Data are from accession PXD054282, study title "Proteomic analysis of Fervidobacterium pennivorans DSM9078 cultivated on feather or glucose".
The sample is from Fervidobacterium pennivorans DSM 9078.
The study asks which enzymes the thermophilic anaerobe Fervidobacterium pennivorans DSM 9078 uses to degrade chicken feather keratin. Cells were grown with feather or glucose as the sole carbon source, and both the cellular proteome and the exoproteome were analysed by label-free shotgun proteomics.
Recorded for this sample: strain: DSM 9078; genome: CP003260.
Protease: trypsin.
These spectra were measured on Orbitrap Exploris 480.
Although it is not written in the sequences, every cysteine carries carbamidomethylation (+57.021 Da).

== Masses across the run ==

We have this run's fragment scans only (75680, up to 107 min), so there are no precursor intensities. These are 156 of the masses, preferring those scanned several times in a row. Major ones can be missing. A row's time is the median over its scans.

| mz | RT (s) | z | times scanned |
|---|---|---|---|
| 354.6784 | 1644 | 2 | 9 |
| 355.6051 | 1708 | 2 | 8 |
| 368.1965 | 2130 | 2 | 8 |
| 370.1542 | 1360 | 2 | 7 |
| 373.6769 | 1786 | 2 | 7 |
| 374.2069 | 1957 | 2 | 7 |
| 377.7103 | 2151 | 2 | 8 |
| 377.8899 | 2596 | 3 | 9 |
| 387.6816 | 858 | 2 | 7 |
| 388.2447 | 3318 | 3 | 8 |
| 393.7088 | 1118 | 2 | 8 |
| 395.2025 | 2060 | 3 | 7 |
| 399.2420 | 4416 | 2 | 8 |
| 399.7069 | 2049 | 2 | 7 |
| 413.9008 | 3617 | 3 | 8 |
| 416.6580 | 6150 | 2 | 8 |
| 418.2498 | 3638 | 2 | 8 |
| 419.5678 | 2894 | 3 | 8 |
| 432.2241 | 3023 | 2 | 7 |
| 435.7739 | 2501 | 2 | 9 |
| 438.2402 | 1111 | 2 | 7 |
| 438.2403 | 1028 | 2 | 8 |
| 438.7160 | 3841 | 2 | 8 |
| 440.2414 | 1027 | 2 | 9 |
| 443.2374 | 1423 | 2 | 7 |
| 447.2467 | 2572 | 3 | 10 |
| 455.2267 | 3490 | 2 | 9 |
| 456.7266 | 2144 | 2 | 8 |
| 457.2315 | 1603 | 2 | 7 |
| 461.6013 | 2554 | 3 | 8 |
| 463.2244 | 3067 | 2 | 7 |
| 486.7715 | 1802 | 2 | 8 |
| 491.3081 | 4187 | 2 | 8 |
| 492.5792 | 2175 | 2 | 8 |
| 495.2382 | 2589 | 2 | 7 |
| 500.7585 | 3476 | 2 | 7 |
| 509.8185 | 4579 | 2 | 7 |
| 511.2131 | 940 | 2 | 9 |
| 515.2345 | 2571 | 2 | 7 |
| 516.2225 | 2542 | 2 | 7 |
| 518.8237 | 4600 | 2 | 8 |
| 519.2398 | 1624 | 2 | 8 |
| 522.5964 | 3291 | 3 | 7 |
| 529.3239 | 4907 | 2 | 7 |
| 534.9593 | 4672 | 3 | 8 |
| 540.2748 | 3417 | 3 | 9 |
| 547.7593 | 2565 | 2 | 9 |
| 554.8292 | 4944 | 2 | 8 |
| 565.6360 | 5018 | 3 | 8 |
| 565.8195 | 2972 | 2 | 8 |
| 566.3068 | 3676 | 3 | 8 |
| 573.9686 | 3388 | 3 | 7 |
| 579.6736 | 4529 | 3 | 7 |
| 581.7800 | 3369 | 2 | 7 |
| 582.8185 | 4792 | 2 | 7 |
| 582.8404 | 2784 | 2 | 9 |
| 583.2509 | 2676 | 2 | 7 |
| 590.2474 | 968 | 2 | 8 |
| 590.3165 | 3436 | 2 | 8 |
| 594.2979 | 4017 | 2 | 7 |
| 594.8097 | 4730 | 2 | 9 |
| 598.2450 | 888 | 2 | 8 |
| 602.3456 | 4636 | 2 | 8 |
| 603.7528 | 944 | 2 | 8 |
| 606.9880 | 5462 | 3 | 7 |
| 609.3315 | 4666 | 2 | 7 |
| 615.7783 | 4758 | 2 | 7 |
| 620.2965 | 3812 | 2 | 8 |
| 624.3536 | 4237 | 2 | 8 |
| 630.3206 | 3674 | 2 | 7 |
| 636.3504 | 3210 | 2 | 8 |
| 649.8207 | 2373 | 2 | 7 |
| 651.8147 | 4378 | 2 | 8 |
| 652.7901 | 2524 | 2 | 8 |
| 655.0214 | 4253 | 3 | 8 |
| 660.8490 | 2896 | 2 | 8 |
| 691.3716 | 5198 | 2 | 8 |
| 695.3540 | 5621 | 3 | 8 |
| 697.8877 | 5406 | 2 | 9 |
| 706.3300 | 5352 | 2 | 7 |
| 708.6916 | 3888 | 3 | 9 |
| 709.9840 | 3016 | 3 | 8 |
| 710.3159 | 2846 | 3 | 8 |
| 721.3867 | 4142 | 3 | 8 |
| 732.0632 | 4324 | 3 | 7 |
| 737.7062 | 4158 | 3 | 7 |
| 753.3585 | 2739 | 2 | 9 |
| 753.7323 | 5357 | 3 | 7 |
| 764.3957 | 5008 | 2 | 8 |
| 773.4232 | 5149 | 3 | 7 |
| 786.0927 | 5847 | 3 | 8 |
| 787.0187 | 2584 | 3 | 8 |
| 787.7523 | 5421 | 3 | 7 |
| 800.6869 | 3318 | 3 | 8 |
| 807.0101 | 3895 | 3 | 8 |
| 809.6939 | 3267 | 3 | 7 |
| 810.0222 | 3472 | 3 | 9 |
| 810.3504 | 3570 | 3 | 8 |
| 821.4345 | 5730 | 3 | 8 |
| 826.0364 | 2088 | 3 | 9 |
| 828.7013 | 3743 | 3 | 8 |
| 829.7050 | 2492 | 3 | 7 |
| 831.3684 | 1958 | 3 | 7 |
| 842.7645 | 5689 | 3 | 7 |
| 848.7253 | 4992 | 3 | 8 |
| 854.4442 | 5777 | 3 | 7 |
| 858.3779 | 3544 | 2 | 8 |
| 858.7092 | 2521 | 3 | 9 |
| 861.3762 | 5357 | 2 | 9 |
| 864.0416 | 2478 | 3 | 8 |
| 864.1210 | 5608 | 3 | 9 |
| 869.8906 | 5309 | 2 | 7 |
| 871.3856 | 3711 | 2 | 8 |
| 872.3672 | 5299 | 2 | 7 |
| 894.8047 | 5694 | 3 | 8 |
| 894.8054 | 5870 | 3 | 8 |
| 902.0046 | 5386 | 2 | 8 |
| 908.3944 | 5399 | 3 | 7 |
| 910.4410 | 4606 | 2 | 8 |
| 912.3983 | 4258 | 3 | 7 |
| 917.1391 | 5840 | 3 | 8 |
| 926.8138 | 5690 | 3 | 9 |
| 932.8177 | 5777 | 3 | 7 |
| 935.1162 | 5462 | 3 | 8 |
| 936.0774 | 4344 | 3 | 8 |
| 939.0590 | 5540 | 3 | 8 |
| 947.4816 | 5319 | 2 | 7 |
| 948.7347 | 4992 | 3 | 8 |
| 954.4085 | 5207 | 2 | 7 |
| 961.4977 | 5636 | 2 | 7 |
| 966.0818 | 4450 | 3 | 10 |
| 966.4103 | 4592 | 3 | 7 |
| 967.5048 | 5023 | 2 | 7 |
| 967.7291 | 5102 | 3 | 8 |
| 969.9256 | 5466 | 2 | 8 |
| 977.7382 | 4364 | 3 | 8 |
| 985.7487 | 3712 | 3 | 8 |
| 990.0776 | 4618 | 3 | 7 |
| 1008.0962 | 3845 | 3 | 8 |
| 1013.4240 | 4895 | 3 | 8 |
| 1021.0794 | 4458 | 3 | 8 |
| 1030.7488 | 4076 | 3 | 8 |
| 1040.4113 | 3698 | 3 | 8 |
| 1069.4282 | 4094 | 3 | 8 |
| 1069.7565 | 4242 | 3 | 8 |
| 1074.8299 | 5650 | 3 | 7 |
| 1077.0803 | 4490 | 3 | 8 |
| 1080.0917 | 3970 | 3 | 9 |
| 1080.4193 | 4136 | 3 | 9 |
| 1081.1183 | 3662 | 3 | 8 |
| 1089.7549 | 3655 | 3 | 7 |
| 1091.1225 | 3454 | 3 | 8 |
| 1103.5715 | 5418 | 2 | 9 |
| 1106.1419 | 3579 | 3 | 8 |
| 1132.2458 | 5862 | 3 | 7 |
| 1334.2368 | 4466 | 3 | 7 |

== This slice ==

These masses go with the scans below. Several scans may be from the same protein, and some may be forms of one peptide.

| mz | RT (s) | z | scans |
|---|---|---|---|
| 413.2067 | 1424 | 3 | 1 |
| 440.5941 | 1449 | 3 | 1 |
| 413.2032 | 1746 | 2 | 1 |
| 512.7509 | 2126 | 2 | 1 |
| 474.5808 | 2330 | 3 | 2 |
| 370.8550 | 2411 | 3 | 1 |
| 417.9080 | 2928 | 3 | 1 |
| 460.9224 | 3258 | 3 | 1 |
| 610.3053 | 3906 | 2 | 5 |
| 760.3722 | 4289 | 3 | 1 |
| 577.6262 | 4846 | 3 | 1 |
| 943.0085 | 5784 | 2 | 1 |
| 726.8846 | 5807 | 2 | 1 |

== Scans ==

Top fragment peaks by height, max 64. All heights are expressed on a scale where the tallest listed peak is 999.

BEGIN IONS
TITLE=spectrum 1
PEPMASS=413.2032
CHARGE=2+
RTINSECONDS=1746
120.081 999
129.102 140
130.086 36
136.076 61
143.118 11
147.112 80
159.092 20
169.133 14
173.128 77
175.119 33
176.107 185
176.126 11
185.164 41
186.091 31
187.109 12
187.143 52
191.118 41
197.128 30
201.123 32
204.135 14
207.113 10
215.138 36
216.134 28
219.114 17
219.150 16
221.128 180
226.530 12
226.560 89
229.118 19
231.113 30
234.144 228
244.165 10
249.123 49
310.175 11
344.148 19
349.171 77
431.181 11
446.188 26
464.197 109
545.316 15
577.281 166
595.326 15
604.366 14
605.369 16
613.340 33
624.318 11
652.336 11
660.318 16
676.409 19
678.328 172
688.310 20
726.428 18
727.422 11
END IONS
Match: FTIDDSK, probability 99%
Peak assignments:
mz,ion
147.112,y1
234.144,y2
349.171,y3
464.197,y4
577.281,y5
678.328,y6
249.123,b2
129.102,y1-H2O
130.086,y1-NH3
216.134,y2-H2O
446.188,y4-H2O
660.318,y6-H2O
231.113,b2-H2O
221.128,a2
187.143,int TI-CO
197.128,int TI-H2O
201.123,int ID-CO
215.138,int TI
229.118,int ID
120.081,immonium F

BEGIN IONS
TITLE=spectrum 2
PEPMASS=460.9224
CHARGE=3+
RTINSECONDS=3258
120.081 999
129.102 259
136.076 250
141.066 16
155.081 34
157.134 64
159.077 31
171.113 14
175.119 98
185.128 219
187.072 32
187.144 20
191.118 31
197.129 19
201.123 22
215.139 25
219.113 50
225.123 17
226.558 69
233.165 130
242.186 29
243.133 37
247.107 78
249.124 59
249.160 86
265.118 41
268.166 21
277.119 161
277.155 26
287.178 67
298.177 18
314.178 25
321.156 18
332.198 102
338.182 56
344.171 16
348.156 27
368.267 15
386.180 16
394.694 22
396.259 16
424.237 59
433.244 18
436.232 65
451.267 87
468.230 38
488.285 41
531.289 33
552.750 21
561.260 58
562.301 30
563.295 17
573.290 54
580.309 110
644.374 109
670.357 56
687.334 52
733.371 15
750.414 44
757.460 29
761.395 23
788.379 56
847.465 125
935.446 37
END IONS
Match: EYLKPGIELYR, probability 98%
Peak assignments:
mz,ion
175.119,y1
338.182,y2
451.267,y3
580.309,y4
750.414,y6
847.465,y7
424.237,y7++
488.285,y8++
321.156,y2-NH3
562.301,y4-H2O
670.357,b6-H2O
265.118,a2
268.166,int PGI
396.259,int LKPG
136.076,immonium Y

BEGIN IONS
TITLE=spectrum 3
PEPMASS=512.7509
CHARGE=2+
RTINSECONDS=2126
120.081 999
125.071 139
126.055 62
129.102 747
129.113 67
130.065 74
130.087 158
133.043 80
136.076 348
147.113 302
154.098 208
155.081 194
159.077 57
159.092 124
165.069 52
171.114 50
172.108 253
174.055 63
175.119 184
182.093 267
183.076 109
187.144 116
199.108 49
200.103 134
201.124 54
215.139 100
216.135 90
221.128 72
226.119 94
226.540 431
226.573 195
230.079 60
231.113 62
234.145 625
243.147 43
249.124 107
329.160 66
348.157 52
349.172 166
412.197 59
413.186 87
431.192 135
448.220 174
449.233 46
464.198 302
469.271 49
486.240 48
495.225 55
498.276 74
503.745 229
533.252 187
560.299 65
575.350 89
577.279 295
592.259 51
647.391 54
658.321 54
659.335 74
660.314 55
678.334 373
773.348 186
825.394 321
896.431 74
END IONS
Against scan 1, this peptide measures about 199.10 Da heavier. The peaks in common include scan 1's y1, y2, y3, y4, y5 and y6. Shifted by that mass: that scan's b2 to 448.220 (b4 here).
Match: QAFTIDDSK, probability 99%
Peak assignments:
mz,ion
147.113,y1
234.145,y2
349.172,y3
464.198,y4
577.279,y5
678.334,y6
825.394,y7
896.431,y8
200.103,b2
448.220,b4
129.102,y1-H2O
130.087,y1-NH3
216.135,y2-H2O
660.314,y6-H2O
182.093,b2-H2O
183.076,b2-NH3
329.160,b3-H2O
431.192,b4-NH3
658.321,b6-H2O
773.348,b7-H2O
172.108,a2
503.745,prec-H2O++
187.144,int TI-CO
215.139,int TI
221.128,int FT-CO
231.113,int FT-H2O
249.124,int FT
120.081,immonium F

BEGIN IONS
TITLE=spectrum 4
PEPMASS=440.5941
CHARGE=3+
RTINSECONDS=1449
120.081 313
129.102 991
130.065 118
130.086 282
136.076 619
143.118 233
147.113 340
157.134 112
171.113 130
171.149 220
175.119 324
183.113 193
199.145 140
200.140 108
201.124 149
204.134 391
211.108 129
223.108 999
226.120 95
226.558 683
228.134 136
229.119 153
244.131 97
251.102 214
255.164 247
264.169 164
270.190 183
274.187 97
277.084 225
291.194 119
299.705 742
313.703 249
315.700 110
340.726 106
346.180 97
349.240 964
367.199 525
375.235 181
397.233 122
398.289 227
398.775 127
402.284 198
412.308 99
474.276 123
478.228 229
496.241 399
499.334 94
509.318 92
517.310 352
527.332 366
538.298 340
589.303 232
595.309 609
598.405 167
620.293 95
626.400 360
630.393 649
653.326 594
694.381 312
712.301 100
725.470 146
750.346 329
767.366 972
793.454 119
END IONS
Match: RLKEVVVEYGK, probability 99%
Peak assignments:
mz,ion
147.113,y1
204.134,y2
367.199,y3
496.241,y4
595.309,y5
694.381,y6
793.454,y7
397.233,y7++
270.190,b2
398.289,b3
527.332,b4
264.169,b4++
626.400,b5
313.703,b5++
725.470,b6
129.102,y1-H2O
130.086,y1-NH3
478.228,y4-H2O
509.318,b4-H2O
255.164,b4-H2O++
499.334,a4
598.405,a5
136.076,immonium Y
Likely interfering peptide: INDYTVR, charge 2, m/z 440.73; its peaks: y1 175.119, b2 228.134, y2 274.187, y3 375.235, y4 538.298, y5 653.326, y6 767.366

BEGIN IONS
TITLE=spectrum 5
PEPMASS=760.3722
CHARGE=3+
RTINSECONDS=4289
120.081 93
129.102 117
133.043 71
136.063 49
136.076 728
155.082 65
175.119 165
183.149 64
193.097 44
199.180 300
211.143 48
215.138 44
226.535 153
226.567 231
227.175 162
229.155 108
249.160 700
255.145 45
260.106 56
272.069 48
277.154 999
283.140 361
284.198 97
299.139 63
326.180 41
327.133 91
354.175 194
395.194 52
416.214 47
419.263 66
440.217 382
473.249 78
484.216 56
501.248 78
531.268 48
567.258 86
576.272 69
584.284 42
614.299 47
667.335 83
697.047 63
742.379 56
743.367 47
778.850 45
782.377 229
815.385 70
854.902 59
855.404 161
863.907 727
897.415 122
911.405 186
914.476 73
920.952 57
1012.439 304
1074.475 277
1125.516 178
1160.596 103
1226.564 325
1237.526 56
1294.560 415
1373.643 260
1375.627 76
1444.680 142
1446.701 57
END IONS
Match: IYYIPGQAFTIDDSKSSSMR, probability 99%
Peak assignments:
mz,ion
175.119,y1
567.258,y5
782.377,y7
897.415,y8
1012.439,y9
1125.516,y10
1226.564,y11
1373.643,y12
1444.680,y13
815.385,y15++
863.907,y16++
277.154,b2
440.217,b3
854.902,y16-H2O++
855.404,y16-NH3++
249.160,a2
155.082,int PG
183.149,int IP-CO
211.143,int IP
215.138,int TI
283.140,int PGQ
299.139,int YY-CO
327.133,int YY
354.175,int PGQA
501.248,int PGQAF
120.081,immonium F
136.076,immonium Y

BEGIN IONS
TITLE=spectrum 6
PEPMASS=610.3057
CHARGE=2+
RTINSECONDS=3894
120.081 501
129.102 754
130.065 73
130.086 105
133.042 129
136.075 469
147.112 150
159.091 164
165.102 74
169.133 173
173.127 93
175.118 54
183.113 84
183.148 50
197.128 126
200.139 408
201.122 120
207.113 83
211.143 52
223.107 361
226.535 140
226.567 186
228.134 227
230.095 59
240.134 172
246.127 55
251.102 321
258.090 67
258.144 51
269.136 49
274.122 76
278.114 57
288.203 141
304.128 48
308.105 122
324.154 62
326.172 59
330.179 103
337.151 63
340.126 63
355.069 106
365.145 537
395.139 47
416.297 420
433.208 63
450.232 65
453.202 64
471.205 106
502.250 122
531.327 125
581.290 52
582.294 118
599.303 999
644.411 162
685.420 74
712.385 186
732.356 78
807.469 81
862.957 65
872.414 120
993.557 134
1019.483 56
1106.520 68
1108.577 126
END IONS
Match: LSFCLPPEEK, probability 99%
Peak assignments:
mz,ion
147.112,y1
502.250,y4
599.303,y5
712.385,y6
872.414,y7
1019.483,y8
1106.520,y9
201.122,b2
129.102,y1-H2O
130.086,y1-NH3
258.144,y2-H2O
581.290,y5-H2O
183.113,b2-H2O
330.179,b3-H2O
173.127,a2
324.154,int PPE
395.139,int SFC
120.081,immonium F
133.042,immonium C(cam)

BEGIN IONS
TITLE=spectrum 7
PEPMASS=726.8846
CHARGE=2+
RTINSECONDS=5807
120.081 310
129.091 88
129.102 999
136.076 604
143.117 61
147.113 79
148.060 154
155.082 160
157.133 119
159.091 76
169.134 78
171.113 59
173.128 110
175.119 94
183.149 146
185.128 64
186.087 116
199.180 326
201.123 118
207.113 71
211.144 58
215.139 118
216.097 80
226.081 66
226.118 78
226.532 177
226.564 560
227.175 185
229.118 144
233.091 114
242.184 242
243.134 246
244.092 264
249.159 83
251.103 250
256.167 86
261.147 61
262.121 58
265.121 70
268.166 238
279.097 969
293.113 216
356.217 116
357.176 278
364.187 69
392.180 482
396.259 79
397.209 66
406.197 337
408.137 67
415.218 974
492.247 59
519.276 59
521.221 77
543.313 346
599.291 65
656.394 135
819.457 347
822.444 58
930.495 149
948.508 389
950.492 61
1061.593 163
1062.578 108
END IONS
Match: YDLLEYLKPGIE, probability 99%
Peak assignments:
mz,ion
148.060,y1
261.147,y2
415.218,y4
543.313,y5
656.394,y6
819.457,y7
948.508,y8
1061.593,y9
279.097,b2
392.180,b3
243.134,y2-H2O
397.209,y4-H2O
930.495,y8-H2O
251.103,a2
364.187,a3
143.117,int GI-CO
155.082,int PG
171.113,int GI
199.180,int LL-CO
201.123,int DL-CO
227.175,int LL
229.118,int DL
242.184,int LK
268.166,int PGI
293.113,int EY
356.217,int LLE
396.259,int LKPG
406.197,int LEY
136.076,immonium Y

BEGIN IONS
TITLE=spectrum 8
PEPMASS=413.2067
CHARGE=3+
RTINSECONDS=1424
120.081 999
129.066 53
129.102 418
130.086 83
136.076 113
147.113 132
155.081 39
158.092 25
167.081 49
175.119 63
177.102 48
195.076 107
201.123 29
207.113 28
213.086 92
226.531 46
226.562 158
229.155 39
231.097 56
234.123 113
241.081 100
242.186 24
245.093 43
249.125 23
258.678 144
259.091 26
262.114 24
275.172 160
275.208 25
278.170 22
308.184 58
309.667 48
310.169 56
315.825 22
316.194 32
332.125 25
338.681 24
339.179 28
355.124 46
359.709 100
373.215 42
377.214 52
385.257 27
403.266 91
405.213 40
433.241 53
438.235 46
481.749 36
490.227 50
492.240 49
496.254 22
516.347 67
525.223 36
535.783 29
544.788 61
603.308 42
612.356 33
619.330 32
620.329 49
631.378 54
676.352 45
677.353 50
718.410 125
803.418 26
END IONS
Match: EENFSDIKGAK, probability 99%
Peak assignments:
mz,ion
147.113,y1
275.172,y3
403.266,y4
516.347,y5
258.678,y5++
631.378,y6
316.194,y6++
718.410,y7
359.709,y7++
433.241,y8++
259.091,b2
129.102,y1-H2O
130.086,y1-NH3
201.123,y2-NH3
385.257,y4-H2O
481.749,y9-NH3++
241.081,b2-H2O
355.124,b3-H2O
231.097,a2
129.066,int GA
242.186,int IK
120.081,immonium F

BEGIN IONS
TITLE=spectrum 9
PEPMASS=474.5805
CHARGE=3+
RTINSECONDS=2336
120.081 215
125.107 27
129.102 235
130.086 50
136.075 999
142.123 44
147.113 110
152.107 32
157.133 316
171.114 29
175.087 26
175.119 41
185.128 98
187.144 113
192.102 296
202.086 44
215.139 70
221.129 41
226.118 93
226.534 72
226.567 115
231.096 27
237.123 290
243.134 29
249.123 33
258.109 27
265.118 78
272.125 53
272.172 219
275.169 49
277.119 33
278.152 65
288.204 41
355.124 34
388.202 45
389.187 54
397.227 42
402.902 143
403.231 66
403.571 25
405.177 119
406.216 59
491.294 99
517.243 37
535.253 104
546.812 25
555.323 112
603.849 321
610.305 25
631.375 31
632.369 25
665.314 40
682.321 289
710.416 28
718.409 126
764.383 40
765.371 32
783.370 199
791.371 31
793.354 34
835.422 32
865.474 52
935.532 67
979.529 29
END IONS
Compared with scan 8, the neutral mass is about 184.12 Da heavier. Recurring here: scan 8's y1, y3, y6 and y7.
Match: ALEENFSDIKGAK, probability 99%
Peak assignments:
mz,ion
147.113,y1
275.169,y3
631.375,y6
718.409,y7
865.474,y8
979.529,y9
185.128,b2
791.371,b7
129.102,y1-H2O
130.086,y1-NH3
610.305,y11-H2O++
157.133,a2
120.081,immonium F

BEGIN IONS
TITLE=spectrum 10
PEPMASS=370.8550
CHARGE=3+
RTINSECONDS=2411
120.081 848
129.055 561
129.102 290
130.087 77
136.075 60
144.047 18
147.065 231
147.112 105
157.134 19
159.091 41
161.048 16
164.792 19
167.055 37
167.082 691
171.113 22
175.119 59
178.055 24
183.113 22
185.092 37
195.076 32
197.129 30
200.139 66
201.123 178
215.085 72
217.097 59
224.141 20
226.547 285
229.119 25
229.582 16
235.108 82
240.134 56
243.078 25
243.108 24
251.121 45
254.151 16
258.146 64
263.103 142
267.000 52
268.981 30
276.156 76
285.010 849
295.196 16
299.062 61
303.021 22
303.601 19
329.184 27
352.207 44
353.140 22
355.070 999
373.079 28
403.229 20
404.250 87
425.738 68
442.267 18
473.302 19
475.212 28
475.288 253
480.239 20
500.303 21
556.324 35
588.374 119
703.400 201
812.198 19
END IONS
Match: EMFDIAKEK, probability 99%
Peak assignments:
mz,ion
147.112,y1
276.156,y2
404.250,y3
475.288,y4
588.374,y5
703.400,y6
352.207,y6++
425.738,y7++
129.102,y1-H2O
130.087,y1-NH3
258.146,y2-H2O
243.078,b2-H2O
329.184,int AKE
442.267,int IAKE
120.081,immonium F

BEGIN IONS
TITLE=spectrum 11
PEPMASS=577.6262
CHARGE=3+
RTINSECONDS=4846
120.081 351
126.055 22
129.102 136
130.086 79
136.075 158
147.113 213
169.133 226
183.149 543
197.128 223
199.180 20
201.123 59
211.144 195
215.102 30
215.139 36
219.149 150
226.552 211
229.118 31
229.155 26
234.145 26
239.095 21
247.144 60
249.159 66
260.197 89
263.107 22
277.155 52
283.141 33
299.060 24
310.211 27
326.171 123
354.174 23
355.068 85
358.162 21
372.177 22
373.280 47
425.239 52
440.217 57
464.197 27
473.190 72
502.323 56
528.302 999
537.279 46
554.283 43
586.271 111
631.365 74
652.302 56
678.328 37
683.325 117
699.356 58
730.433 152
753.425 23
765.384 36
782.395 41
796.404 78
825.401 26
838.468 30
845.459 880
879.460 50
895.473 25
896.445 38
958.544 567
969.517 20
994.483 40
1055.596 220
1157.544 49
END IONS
Relative to scan 5, this peptide measures about 548.24 Da lighter. Shared peaks include that scan's b2 and b3. Moved by the same mass: scan 5's y7 to 234.145 (y2 here), y9 to 464.197 (y4 here), y11 to 678.328 (y6 here), y12 to 825.401 (y7 here), y13 to 896.445 (y8 here).
Match: IYYIPGQAFTIDDSK, probability 90%
Peak assignments:
mz,ion
147.113,y1
234.145,y2
464.197,y4
678.328,y6
825.401,y7
896.445,y8
277.155,b2
440.217,b3
129.102,y1-H2O
130.086,y1-NH3
249.159,a2
120.081,immonium F
136.075,immonium Y
Likely interfering peptide: VPIDVEEILK, charge 2, m/z 577.84; its peaks: b2 197.128, y2 260.197, b3 310.211, y3 373.280, b4 425.239, y4 502.323, y5 631.365, y6 730.433, b7 782.395, y7 845.459, b8 895.473, y8 958.544, y9 1055.596

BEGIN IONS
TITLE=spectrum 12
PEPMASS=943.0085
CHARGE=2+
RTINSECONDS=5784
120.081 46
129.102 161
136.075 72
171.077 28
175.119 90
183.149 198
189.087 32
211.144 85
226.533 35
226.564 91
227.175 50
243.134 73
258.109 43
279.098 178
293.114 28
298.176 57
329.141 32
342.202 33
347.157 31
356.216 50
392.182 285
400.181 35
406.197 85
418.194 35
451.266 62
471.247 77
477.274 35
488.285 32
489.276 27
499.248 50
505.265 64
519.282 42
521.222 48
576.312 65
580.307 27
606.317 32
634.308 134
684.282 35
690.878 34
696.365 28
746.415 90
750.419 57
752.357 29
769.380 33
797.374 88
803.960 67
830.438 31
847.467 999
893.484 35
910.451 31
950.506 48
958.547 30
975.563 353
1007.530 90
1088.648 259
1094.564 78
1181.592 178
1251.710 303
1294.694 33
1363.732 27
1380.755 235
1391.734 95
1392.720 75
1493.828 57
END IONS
Compared with scan 7, the neutral mass is about 432.25 Da heavier. Shared peaks include that scan's b2 and b3. Moved by the same mass: that scan's y1 to 580.307 (y4 here), y4 to 847.467 (y7 here), y5 to 975.563 (y8 here), y6 to 1088.648 (y9 here), y7 to 1251.710 (y10 here).
Match: YDLLEYLKPGIELYR, probability 99%
Peak assignments:
mz,ion
175.119,y1
451.266,y3
580.307,y4
750.419,y6
847.467,y7
975.563,y8
488.285,y8++
1088.648,y9
1251.710,y10
1380.755,y11
690.878,y11++
1493.828,y12
803.960,y13++
279.098,b2
392.182,b3
505.265,b4
634.308,b5
797.374,b6
910.451,b7
830.438,y7-NH3
1363.732,y11-NH3
477.274,a4
606.317,a5
769.380,a6
227.175,int LL
243.134,int LE
293.114,int EY
342.202,int DLL
356.216,int LLE
406.197,int LEY
471.247,int DLLE
519.282,int LLEY
136.075,immonium Y

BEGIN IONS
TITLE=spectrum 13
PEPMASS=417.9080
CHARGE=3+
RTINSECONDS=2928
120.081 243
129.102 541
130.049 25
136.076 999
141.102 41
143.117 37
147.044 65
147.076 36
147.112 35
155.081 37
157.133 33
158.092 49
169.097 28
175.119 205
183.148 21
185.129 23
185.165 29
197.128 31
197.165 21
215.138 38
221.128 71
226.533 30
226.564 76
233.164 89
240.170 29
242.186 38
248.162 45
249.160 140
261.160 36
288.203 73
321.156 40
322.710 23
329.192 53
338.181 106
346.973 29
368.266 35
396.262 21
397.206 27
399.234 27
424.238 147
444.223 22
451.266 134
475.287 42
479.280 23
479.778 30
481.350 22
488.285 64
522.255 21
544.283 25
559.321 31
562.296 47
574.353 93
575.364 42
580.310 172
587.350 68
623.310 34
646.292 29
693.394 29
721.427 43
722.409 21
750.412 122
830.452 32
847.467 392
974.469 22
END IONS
Relative to scan 2, this peptide measures about 129.04 Da lighter. The peaks in common include scan 2's y1, y2, y3, y4, y6, y7, y7++ and y8++.
Match: YLKPGIELYR, probability 99%
Peak assignments:
mz,ion
175.119,y1
338.181,y2
451.266,y3
580.310,y4
693.394,y5
750.412,y6
847.467,y7
424.238,y7++
488.285,y8++
559.321,b5
158.092,y1-NH3
321.156,y2-NH3
562.296,y4-H2O
830.452,y7-NH3
479.280,y8-H2O++
479.778,y8-NH3++
249.160,a2
155.081,int PG
242.186,int LK
396.262,int LKPG
397.206,int PGIE
136.076,immonium Y

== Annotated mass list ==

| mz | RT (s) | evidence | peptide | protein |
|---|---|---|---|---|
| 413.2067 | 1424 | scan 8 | EENFSDIKGAK | Transcriptional regulator with HTH domain and aminotransferase domain (H9UAE1) |
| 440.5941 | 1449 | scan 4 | RLKEVVVEYGK | Transcriptional regulator with HTH domain and aminotransferase domain (H9UAE1) |
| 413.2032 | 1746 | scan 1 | FTIDDSK | Transcriptional regulator with HTH domain and aminotransferase domain (H9UAE1) |
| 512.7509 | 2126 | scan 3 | QAFTIDDSK | Transcriptional regulator with HTH domain and aminotransferase domain (H9UAE1) |
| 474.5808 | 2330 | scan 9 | ALEENFSDIKGAK | Transcriptional regulator with HTH domain and aminotransferase domain (H9UAE1) |
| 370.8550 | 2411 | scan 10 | EMFDIAKEK | Transcriptional regulator with HTH domain and aminotransferase domain (H9UAE1) |
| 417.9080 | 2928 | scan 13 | YLKPGIELYR | Transcriptional regulator with HTH domain and aminotransferase domain (H9UAE1) |
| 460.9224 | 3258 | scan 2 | EYLKPGIELYR | Transcriptional regulator with HTH domain and aminotransferase domain (H9UAE1) |
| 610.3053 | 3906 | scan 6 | LSFCLPPEEK | Transcriptional regulator with HTH domain and aminotransferase domain (H9UAE1) |
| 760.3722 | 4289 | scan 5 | IYYIPGQAFTIDDSKSSSMR | Transcriptional regulator with HTH domain and aminotransferase domain (H9UAE1) |
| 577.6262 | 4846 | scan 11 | IYYIPGQAFTIDDSK | Transcriptional regulator with HTH domain and aminotransferase domain (H9UAE1) |
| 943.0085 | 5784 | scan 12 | YDLLEYLKPGIELYR | Transcriptional regulator with HTH domain and aminotransferase domain (H9UAE1) |
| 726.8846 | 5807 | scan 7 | YDLLEYLKPGIE | Transcriptional regulator with HTH domain and aminotransferase domain (H9UAE1) |

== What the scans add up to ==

- Scans 1, 2, 3, 4, 5, 6, 7, 8, 9, 10, 11, 12 and 13: 13 peptides of Transcriptional regulator with HTH domain and aminotransferase domain (Ferpe_0343, H9UAE1). These scans cover residues 293-307, 316-328, 350-358, 360-389 and 396-406 of its 411 residues.